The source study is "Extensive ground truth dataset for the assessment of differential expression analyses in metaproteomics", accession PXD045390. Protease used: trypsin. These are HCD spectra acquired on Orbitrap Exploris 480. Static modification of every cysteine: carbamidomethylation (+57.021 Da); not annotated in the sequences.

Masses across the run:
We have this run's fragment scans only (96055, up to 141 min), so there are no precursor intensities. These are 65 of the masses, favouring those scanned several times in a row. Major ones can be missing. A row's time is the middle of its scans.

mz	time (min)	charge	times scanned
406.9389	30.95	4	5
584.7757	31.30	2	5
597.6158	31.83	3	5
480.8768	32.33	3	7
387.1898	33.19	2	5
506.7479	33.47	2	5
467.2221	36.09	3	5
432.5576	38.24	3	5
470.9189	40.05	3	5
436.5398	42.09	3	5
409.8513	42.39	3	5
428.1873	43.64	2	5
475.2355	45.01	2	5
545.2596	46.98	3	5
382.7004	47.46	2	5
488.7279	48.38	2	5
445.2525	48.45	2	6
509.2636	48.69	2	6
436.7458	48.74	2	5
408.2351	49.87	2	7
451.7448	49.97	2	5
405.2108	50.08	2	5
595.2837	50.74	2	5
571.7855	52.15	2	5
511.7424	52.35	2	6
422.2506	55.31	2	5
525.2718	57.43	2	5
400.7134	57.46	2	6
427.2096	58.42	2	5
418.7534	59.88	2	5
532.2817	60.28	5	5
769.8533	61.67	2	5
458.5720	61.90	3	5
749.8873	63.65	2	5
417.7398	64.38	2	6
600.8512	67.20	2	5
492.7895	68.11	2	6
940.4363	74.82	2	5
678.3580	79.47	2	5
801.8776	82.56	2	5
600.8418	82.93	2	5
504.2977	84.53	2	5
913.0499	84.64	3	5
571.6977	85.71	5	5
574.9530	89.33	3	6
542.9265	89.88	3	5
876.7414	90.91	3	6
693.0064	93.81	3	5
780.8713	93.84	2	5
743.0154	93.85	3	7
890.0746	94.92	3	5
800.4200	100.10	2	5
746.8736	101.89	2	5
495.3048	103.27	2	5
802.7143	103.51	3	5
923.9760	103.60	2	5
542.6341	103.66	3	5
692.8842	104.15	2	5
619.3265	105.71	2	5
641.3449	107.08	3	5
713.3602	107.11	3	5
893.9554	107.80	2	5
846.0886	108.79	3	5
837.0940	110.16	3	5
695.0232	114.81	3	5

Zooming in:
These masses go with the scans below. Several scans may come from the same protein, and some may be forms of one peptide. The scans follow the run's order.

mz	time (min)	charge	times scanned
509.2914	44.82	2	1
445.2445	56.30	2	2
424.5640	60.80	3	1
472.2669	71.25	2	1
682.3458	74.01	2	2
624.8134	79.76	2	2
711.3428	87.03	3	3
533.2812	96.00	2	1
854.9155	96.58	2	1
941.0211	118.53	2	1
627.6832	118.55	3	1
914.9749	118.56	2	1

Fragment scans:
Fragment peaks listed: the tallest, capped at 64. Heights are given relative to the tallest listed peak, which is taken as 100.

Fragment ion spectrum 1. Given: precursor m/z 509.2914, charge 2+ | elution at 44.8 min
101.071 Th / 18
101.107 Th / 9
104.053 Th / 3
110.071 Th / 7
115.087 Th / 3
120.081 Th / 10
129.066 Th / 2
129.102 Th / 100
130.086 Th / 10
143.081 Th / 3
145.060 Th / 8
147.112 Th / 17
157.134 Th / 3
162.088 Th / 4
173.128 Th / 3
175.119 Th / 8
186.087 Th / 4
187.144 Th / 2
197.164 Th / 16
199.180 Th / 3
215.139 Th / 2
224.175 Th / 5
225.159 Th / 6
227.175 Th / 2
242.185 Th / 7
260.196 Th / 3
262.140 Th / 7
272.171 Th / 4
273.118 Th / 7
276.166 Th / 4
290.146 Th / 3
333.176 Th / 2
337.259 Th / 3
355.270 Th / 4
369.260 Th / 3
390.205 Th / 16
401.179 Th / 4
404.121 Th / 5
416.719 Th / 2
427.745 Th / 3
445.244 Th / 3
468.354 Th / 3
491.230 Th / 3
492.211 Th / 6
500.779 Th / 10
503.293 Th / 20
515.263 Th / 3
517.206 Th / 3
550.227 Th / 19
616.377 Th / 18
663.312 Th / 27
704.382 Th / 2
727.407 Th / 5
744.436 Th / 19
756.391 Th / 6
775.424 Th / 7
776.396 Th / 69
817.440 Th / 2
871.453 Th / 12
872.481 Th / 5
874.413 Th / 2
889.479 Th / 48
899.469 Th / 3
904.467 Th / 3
Annotated peaks: y1 +K (147.112), y2 +D (262.140), y3 +A (333.176), y5 +CG (550.227), y6 +L (663.312), y7 +L (776.396), y8 +L (889.479), y8 2+ (445.244), b2 +KL (242.185), b3 +L (355.270), b4 +L (468.354), y1-H2O (129.102), y1-NH3 (130.086), b2-H2O (224.175), b2-NH3 (225.159), b3-H2O (337.259), a1 (101.107), parent-NH3 2+ (500.779), int GA-CO (101.071), int GA (129.066), int LL-CO (199.180), int LL (227.175), int CGAD (404.121)
Shortlist: {"KLLLCGADK": "confident, 99%"}
Probably co-isolated: SGQQLLNTR (2+, m/z 508.78): b2 (145.060), y1 (175.119), b3 (273.118), y2 (276.166), b4 (401.179), y4 (503.293), y5 (616.377), y6 (744.436)

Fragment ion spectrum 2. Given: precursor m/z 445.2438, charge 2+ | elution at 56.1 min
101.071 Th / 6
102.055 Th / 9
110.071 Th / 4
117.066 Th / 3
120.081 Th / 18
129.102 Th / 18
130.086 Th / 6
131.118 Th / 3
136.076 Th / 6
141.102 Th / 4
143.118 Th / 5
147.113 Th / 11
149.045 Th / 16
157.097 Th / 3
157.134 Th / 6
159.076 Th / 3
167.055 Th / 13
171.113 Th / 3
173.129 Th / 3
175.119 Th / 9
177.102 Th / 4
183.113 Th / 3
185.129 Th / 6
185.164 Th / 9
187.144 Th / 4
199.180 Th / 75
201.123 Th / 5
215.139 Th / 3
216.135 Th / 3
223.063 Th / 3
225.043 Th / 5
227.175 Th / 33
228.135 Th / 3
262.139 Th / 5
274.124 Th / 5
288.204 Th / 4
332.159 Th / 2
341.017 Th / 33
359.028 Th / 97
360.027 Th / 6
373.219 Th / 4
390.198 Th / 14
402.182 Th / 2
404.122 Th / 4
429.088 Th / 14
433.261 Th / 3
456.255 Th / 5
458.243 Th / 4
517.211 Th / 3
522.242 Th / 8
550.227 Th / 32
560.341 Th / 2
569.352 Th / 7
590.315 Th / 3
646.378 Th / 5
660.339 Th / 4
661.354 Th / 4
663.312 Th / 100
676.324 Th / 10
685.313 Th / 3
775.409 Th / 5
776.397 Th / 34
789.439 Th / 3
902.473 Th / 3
Against scan 1, the neutral mass is about 128.10 Da lighter. Shared peaks include scan 1's y1, y2, y5, y6 and y7. Shifted by that mass: scan 1's b3 to 227.175 (b2 here).
Annotated peaks: y1 +K (147.113), y2 +D (262.139), y4 +GA (390.198), y5 +C (550.227), y6 +L (663.312), y6 2+ (332.159), y7 +L (776.397), b2 +LL (227.175), y1-H2O (129.102), y1-NH3 (130.086), a2 (199.180), int LC (274.124), int LCGA (402.182), int CGAD (404.122)
Shortlist: {"LLLCGADK": "confident, 99%"}

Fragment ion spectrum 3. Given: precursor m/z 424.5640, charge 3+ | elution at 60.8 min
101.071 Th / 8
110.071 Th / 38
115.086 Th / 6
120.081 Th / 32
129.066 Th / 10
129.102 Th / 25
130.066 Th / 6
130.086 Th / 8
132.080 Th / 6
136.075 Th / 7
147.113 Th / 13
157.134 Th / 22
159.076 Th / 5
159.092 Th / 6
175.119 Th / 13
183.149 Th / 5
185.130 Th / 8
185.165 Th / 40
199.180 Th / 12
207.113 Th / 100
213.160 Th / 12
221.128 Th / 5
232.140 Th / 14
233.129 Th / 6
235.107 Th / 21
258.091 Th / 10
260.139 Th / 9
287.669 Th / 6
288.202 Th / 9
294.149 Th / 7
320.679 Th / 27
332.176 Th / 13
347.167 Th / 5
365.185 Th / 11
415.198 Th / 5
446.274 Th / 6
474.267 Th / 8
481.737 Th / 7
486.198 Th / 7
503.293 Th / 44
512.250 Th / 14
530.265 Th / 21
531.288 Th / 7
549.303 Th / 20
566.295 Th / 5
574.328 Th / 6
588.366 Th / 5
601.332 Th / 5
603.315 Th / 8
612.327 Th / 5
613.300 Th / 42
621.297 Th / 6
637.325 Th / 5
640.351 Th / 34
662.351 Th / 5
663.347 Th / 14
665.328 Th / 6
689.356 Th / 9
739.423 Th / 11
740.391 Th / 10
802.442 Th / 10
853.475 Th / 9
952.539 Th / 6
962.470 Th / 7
Annotated peaks: y1 +R (175.119), y2 +G (232.140), y3 +D (347.167), y5 +VK (574.328), y5 2+ (287.669), y6 +D (689.356), y7 +L (802.442), y8 +C (962.470), y8 2+ (481.737), y9 2+ +P (530.265), b2 +VI (213.160), a2 (185.165)
Shortlist: {"VIPCLDVKDGR": "confident, 99%"}
Probably co-isolated: TWRPATQLVHGGTLR (4+, m/z 423.99): y2 (288.202), y4 (446.274), y5 (503.293), b5 (612.327), y6 (640.351), y7 (739.423)

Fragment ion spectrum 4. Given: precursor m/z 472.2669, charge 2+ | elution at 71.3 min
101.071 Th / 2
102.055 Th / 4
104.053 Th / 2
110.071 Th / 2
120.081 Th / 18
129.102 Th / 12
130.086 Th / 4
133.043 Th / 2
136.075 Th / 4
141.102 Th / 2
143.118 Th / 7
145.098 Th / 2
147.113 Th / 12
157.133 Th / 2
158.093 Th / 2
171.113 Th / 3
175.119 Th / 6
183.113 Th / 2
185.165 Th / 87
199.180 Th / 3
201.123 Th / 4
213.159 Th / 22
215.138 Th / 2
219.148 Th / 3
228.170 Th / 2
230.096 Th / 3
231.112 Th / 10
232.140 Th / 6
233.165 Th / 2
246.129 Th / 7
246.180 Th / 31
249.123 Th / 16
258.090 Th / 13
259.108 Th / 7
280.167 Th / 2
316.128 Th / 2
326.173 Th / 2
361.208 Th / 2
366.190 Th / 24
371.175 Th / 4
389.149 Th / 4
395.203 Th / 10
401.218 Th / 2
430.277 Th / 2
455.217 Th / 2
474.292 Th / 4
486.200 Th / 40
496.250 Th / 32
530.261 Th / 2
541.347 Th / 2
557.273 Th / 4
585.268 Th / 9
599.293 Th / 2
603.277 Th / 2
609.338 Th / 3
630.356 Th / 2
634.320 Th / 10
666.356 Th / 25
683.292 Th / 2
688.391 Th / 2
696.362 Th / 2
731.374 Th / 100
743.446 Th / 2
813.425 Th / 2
Against scan 3, this peptide measures about 328.15 Da lighter. Recurring here: scan 3's b2. Shifted by that mass, divided by the ion's charge: scan 3's y5 to 246.180 (y2 here), y6 to 361.208 (y3 here), y7 to 474.292 (y4 here), y8 to 634.320 (y5 here), y9 2+ to 366.190 (y6 2+ here).
Annotated peaks: y1 +K (147.113), y2 +V (246.180), y3 +D (361.208), y4 +L (474.292), y5 +C (634.320), y6 +P (731.374), y6 2+ (366.190), b2 +VI (213.159), y1-H2O (129.102), y1-NH3 (130.086), y2-H2O (228.170), a2 (185.165), int PC-CO (230.096), int PC (258.090), int IPC (371.175), int CLD (389.149), int PCLD (486.200), int PCLDV (585.268), imm. C(cam) (133.043)
Shortlist: {"VIPCLDVK": "confident, 99%"}
Probably co-isolated: EFGLTYGR (2+, m/z 471.74): y1 (175.119), y2 (232.140), y3 (395.203), y4 (496.250), y5 (609.338), y6 (666.356), y7 (813.425)

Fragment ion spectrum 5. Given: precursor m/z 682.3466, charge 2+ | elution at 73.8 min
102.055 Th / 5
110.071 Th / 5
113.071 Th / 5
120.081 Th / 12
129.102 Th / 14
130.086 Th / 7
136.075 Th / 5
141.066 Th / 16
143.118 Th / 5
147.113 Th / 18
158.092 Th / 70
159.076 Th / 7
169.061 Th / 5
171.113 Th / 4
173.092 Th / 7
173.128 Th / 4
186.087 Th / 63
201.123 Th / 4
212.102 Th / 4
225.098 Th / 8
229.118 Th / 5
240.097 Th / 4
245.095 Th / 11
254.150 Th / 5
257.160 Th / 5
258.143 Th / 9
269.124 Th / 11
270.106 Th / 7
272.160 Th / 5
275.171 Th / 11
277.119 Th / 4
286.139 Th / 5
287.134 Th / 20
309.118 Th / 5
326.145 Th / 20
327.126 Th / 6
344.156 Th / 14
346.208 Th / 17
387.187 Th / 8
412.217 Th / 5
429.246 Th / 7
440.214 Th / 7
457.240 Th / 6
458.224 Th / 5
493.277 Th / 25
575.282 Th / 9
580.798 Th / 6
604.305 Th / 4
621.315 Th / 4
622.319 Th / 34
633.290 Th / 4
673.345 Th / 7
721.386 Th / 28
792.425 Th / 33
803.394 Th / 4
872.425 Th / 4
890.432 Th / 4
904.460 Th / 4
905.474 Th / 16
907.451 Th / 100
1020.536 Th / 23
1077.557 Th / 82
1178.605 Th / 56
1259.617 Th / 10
Annotated peaks: y1 +K (147.113), y2 +Q (275.171), y3 +A (346.208), y4 +F (493.277), y5 +E (622.319), y6 +V (721.386), y7 +A (792.425), y8 +D (907.451), y9 +I (1020.536), y10 +G (1077.557), y11 +T (1178.605), b2 +NA (186.087), b3 +T (287.134), b4 +G (344.156), b5 +I (457.240), y1-H2O (129.102), y1-NH3 (130.086), y2-H2O (257.160), y2-NH3 (258.143), y5-H2O (604.305), y8-NH3 (890.432), y11-H2O 2+ (580.798), b2-NH3 (169.061), b3-H2O (269.124), b3-NH3 (270.106), b4-H2O (326.145), b4-NH3 (327.126), b5-NH3 (440.214), a2 (158.092), a5 (429.246), parent-H2O 2+ (673.345), int TG-H2O (141.066), int GI-CO (143.118), int TG (159.076), int GI (171.113), int AT (173.092), int ID-CO (201.123), int ID (229.118), int TGI-H2O (254.150), int TGI (272.160), int EF (277.119), int GID (286.139), int TGID (387.187), imm. E (102.055), imm. F (120.081)
Shortlist: {"NATGIDAVEFAQK": "confident, 99%"}

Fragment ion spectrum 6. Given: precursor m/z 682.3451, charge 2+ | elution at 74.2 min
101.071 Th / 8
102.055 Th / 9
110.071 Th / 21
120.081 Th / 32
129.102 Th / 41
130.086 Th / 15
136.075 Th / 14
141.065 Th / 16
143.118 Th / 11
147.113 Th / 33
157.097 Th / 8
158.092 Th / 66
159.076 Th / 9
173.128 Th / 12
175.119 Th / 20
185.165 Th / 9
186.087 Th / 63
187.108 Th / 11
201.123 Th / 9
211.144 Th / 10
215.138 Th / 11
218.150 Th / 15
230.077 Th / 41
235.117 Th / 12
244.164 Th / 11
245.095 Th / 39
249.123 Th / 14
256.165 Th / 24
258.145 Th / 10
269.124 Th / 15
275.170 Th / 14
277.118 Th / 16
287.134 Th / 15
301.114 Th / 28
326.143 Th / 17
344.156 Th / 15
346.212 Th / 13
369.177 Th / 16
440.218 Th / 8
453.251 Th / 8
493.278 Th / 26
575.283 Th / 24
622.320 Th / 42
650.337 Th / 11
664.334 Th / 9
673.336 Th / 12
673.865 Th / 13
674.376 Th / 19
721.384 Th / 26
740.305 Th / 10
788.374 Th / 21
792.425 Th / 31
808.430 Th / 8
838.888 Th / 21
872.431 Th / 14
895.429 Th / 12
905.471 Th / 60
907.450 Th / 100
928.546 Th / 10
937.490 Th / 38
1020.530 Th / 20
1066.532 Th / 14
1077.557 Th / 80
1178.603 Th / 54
Same precursor as scan 5 and at about the same time. Shared peaks include scan 5's y4, y5, y6, y7, y8, y9, y10 and y11.
Annotated peaks: y1 +K (147.113), y2 +Q (275.170), y3 +A (346.212), y4 +F (493.278), y5 +E (622.320), y6 +V (721.384), y7 +A (792.425), y8 +D (907.450), y9 +I (1020.530), y10 +G (1077.557), y11 +T (1178.603), b2 +NA (186.087), b3 +T (287.134), b4 +G (344.156), y1-H2O (129.102), y1-NH3 (130.086), y2-NH3 (258.145), b3-H2O (269.124), b4-H2O (326.143), b5-NH3 (440.218), a2 (158.092), parent-H2O 2+ (673.336), int TG-H2O (141.065), int TG (159.076), int EF-CO (249.123), int EF (277.118), imm. Q (101.071), imm. E (102.055), imm. F (120.081)
Shortlist: {"NATGIDAVEFAQK": "confident, 99%"}

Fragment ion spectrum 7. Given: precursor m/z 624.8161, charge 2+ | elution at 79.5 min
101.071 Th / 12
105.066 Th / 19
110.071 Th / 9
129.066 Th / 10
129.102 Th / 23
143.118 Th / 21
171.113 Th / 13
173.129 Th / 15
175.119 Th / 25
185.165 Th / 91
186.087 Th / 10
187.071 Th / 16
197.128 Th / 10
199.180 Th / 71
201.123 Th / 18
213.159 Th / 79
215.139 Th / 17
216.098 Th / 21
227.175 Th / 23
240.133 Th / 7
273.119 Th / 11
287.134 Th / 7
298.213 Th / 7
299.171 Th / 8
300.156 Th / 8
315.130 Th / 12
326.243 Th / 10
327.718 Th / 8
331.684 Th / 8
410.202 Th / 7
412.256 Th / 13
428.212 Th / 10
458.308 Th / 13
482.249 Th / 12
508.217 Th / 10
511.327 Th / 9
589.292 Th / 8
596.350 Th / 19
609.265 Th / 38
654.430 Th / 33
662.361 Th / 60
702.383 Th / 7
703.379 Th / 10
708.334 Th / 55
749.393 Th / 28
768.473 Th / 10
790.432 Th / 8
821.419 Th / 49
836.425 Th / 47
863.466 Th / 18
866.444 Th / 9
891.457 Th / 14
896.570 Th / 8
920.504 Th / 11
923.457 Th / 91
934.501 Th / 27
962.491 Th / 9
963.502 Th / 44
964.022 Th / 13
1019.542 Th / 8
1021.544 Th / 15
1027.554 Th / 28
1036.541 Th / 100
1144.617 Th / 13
Annotated peaks: y1 +R (175.119), y4 +SMD (508.217), y5 +T (609.265), y6 +V (708.334), y7 +L (821.419), y8 +L (934.501), b2 +GA (129.066), b3 +G (186.087), b4 +E (315.130), b5 +L (428.212), y2-NH3 (273.119), b5-H2O (410.202), a2 (101.071), a4 (287.134)
Shortlist: {"GAGELLVTSMDR": "confident, 99%"}
Probably co-isolated: LVLSSSPGGYLR (2+, m/z 624.85): b2 (213.159), b3 (326.243), y6 (662.361), y7 (749.393), y8 (836.425), y9 (923.457), y10 (1036.541)

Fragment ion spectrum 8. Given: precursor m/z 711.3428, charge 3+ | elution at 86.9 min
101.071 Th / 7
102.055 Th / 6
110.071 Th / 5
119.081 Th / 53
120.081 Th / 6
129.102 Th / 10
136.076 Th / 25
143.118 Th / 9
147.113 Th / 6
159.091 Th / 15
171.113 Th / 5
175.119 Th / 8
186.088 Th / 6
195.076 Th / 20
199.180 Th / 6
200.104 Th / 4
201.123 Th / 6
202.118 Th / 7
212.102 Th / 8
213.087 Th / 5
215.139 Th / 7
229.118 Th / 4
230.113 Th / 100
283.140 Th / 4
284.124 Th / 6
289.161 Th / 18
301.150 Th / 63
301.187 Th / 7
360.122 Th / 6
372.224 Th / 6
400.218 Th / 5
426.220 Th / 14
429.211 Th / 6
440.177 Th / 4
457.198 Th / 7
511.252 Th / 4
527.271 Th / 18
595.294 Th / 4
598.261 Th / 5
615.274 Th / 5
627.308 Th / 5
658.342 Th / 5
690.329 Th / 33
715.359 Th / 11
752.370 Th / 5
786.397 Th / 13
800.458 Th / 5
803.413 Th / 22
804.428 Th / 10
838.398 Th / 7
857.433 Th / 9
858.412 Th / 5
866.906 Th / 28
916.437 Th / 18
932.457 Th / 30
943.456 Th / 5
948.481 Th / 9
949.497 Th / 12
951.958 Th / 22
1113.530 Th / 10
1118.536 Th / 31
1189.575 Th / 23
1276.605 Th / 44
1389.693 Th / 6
Annotated peaks: y1 +R (175.119), y3 +GG (289.161), y4 +H (426.220), y5 +T (527.271), y6 +Y (690.329), y7 +I (803.413), y8 +E (932.457), y9 +W (1118.536), y10 +A (1189.575), y10 2+ (595.294), y11 +S (1276.605), y12 +L (1389.693), y13 2+ +N (752.370), y15 2+ +GD (838.398), y16 2+ +G (866.906), y17 2+ +V (916.437), y18 2+ +A (951.958), b2 +TQ (230.113), b3 +A (301.150), b4 +V (400.218), b10 (943.456), y7-NH3 (786.397), b2-H2O (212.102), b2-NH3 (213.087), b3-H2O (283.140), b3-NH3 (284.124), a2 (202.118), a4 (372.224), int AV-CO (143.118), int AV (171.113), int QA (200.104), int LS (201.123), int WEI (429.211), imm. Q (101.071), imm. E (102.055), imm. H (110.071), imm. Y (136.076), imm. W (159.091)
Shortlist: {"TQAVGGDNLSAWEIYTHGGR": "confident, 99%"}

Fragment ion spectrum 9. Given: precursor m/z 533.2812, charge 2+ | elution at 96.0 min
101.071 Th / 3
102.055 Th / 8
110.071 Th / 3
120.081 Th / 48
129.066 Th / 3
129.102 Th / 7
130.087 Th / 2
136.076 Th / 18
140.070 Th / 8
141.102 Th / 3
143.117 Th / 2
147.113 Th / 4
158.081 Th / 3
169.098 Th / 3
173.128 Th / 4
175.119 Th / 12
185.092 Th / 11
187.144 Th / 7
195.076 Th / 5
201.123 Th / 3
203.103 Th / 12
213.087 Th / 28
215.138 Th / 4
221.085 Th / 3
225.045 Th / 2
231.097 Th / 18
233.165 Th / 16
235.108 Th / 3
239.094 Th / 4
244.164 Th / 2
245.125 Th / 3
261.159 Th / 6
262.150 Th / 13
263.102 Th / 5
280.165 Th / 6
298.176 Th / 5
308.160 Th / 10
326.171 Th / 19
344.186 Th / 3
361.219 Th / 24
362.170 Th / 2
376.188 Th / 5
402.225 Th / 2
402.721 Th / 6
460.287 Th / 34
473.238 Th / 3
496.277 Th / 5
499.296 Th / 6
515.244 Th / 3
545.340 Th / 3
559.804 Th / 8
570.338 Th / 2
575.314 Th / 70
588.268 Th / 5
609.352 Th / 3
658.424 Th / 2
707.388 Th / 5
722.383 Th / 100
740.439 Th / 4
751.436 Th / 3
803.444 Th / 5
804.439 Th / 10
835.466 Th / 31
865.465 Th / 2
Annotated peaks: y1 +R (175.119), y2 +S (262.150), y3 +V (361.219), y4 +V (460.287), y5 +D (575.314), y6 +F (722.383), y7 +I (835.466), b2 +ET (231.097), y2-NH3 (245.125), b2-H2O (213.087), b3-H2O (326.171), b4-H2O (473.238), b5-H2O (588.268), a1 (102.055), a2 (203.103), int TI-CO (187.144), int TI (215.138), int IF-CO (233.165), int FD-CO (235.108), int IF (261.159), int FD (263.102), int FDV (362.170), int IFD (376.188), imm. F (120.081)
Shortlist: {"ETIFDVVSR": "confident, 99%"}

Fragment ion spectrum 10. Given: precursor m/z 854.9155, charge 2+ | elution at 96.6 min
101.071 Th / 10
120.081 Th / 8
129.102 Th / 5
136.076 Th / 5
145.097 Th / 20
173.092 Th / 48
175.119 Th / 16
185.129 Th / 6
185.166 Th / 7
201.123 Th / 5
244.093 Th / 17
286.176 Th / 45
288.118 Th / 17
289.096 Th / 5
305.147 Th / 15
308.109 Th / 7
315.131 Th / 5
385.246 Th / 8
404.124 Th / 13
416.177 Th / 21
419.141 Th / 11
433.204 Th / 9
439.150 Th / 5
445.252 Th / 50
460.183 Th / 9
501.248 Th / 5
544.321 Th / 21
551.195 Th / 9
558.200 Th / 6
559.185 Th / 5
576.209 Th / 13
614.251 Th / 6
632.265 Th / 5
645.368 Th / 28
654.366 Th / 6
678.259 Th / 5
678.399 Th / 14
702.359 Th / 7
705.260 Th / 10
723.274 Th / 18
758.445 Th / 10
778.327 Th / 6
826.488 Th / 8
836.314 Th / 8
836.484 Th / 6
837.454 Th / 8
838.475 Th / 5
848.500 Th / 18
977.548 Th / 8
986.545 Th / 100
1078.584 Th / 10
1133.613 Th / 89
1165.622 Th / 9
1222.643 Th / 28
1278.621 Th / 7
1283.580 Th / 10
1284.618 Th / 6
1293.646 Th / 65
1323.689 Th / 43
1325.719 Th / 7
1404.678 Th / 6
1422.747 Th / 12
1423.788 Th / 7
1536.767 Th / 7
Annotated peaks: y1 +R (175.119), y5 (445.252), y6 +V (544.321), y7 +T (645.368), y8 +L (758.445), y10 +MP (986.545), y11 +F (1133.613), y12 +C (1293.646), b2 +TA (173.092), b3 +D (288.118), b4 +Q (416.177), b5 +C (576.209), b6 +F (723.274), y9-NH3 (838.475), y13-NH3 (1404.678), b5-H2O (558.200), b5-NH3 (559.185), b6-H2O (705.260), b7-H2O (836.314), a2 (145.097), int TV (201.123), int DQ (244.093), int QC (289.096), int CF (308.109), int ADQ (315.131), int DQC (404.124), int CFM (439.150), int DQCF (551.195), imm. Q (101.071), imm. F (120.081)
Shortlist: {"TADQCFMPLTVGGGVR": "confident, 99%"}

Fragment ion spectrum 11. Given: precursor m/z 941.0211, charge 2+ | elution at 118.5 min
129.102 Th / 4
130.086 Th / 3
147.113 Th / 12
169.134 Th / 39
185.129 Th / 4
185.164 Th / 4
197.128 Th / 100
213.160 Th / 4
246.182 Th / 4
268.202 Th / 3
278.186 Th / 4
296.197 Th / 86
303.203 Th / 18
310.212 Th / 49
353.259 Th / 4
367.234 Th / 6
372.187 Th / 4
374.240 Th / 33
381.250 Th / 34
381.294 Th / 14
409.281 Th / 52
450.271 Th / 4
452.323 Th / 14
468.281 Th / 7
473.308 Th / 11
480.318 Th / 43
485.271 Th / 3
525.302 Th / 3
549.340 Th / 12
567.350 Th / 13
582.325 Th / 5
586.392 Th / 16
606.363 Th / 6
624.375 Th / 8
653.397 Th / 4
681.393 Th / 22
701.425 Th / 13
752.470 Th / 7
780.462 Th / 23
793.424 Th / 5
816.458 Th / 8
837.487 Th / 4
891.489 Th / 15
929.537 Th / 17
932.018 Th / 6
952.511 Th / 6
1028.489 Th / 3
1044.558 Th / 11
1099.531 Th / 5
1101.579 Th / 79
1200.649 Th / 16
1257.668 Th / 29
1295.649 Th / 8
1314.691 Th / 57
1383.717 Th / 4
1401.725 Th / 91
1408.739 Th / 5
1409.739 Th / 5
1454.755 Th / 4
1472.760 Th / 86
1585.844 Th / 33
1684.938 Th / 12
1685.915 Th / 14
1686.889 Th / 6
Annotated peaks: y1 +K (147.113), y2 +V (246.182), y3 +G (303.203), y4 +A (374.240), y5 +V (473.308), y6 +L (586.392), y7 +D (701.425), y9 +LD (929.537), y10 +D (1044.558), y11 +G (1101.579), y12 +V (1200.649), y13 +G (1257.668), y14 +G (1314.691), y15 +S (1401.725), y16 +A (1472.760), y17 +I (1585.844), y17 2+ (793.424), y19 2+ +PV (891.489), b2 +VP (197.128), b3 +V (296.197), b4 +I (409.281), b5 +A (480.318), b6 +S (567.350), b7 +G (624.375), b8 +G (681.393), b9 +V (780.462), b10 +G (837.487), b11 +D (952.511), b14 +LDD (1295.649), b15 +L (1408.739), y1-H2O (129.102), y1-NH3 (130.086), y15-H2O (1383.717), y16-H2O (1454.755), b3-H2O (278.186), b6-H2O (549.340), b7-H2O (606.363), a2 (169.134), a3 (268.202), a5 (452.323), a8 (653.397), a9 (752.470), parent-H2O 2+ (932.018), int IA (185.129), int VI-CO (185.164), int VI (213.160), int PVI (310.212), int PVIA (381.250), int PVIAS (468.281), int PVIASG (525.302), b15 isotope (1409.739)
Shortlist: {"VPVIASGGVGDLDDLVAGVK": "confident, 99%"}

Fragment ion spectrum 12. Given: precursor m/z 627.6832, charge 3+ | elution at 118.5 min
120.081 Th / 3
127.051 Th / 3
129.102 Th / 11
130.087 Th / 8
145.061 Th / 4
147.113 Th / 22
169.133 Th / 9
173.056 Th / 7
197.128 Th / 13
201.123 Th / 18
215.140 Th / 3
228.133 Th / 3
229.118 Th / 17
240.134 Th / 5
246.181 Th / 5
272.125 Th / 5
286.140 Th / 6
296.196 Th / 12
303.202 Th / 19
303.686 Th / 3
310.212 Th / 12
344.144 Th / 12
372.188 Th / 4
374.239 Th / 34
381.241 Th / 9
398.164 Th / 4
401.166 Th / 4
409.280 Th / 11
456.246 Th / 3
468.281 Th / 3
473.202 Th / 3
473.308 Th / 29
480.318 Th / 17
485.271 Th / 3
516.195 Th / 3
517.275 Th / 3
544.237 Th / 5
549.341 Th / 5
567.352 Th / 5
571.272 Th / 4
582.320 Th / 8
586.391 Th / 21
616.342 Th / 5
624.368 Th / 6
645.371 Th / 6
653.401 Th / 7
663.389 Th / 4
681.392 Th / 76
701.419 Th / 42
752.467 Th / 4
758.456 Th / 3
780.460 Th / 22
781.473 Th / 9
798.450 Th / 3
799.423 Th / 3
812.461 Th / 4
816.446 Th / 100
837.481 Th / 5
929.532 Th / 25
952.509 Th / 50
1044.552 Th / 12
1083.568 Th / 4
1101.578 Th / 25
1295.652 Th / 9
The same neutral mass as scan 11, at another charge and at about the same time. Shared peaks include that scan's y3, y4, y5, y6, y7, y9, y10 and y11.
Annotated peaks: y1 +K (147.113), y2 +V (246.181), y3 +G (303.202), y4 +A (374.239), y5 +V (473.308), y6 +L (586.391), y7 +D (701.419), y8 +D (816.446), y9 +L (929.532), y10 +D (1044.552), y11 +G (1101.578), b2 +VP (197.128), b3 +V (296.196), b4 +I (409.280), b5 +A (480.318), b6 +S (567.352), b7 +G (624.368), b8 +G (681.392), b9 +V (780.460), b10 +G (837.481), b11 +D (952.509), b14 +LDD (1295.652), y1-H2O (129.102), y1-NH3 (130.087), y8-NH3 (799.423), y11-H2O (1083.568), b6-H2O (549.341), a2 (169.133), a8 (653.401), a9 (752.467), int SG-H2O (127.051), int SG (145.061), int GD (173.056), int DL-CO (201.123), int VAG (228.133), int DL (229.118), int VGD (272.125), int GDL (286.140), int PVI (310.212), int DLD (344.144), int GDLD (401.166), int PVIAS (468.281)
Shortlist: {"VPVIASGGVGDLDDLVAGVK": "probable, 95%"}

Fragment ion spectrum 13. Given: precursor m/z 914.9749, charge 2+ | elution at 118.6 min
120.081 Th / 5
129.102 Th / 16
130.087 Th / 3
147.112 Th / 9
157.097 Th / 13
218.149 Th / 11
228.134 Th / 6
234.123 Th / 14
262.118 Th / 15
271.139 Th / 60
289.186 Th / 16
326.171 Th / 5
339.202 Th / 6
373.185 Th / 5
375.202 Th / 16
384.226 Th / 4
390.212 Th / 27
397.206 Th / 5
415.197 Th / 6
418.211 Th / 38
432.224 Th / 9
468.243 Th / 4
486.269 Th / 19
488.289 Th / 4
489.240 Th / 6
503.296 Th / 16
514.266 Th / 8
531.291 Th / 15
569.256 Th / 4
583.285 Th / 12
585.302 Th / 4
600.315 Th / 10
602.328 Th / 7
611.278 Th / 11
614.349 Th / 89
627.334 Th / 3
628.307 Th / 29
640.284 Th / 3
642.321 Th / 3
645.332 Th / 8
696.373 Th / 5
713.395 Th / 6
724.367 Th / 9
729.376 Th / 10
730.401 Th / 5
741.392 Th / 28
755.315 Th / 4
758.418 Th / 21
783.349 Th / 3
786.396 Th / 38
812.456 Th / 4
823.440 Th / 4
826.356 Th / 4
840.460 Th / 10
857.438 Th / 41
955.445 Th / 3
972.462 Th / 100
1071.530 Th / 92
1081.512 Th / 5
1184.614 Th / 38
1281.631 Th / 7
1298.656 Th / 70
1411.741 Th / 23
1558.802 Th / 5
Annotated peaks: y1 +K (147.112), y2 +A (218.149), y3 +A (289.186), y6 +PVE (614.349), y7 +D (729.376), y8 +G (786.396), y9 +A (857.438), y10 +D (972.462), y11 +V (1071.530), y12 +L (1184.614), y13 +N (1298.656), y15 +FL (1558.802), b2 +GV (157.097), b3 +N (271.139), b4 +F (418.211), b5 +L (531.291), b6 +N (645.332), b7 +L (758.418), y1-NH3 (130.087), y13-NH3 (1281.631), b5-NH3 (514.266), b6-NH3 (628.307), b7-NH3 (741.392), b8-NH3 (840.460), a2 (129.102), a4 (390.212), a5 (503.296), int LN (228.134), int NF-CO (234.123), int NF (262.118), int PVE (326.171), int NFL (375.202), int PVEA (397.206), int PVEAA (468.243), int FLNL (488.289), imm. F (120.081)
Shortlist: {"GVNFLNLVDAGDPVEAAK": "confident, 99%"}

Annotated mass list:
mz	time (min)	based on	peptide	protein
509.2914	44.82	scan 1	KLLLCGADK	hisF
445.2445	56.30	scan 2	LLLCGADK	hisF
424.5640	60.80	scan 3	VIPCLDVKDGR	hisF
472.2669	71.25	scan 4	VIPCLDVK	hisF
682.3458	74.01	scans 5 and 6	NATGIDAVEFAQK	hisF
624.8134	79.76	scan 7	GAGELLVTSMDR	hisF
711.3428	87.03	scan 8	TQAVGGDNLSAWEIYTHGGR	hisF
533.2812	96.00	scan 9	ETIFDVVSR	hisF
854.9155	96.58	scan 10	TADQCFMPLTVGGGVR	hisF
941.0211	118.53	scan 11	VPVIASGGVGDLDDLVAGVK	hisF
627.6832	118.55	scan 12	VPVIASGGVGDLDDLVAGVK	hisF
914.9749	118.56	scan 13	GVNFLNLVDAGDPVEAAK	hisF

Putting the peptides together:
- Scans 1, 2, 3, 4, 5, 6, 7, 8, 9, 10, 11, 12 and 13: 11 peptides of Imidazole glycerol phosphate synthase subunit HisF (hisF, Q1MNF7, Rhizobium johnstonii). These scans cover residues 7-17, 21-38, 61-85, 92-100, 137-169, 174-185 and 206-225 of its 262 residues.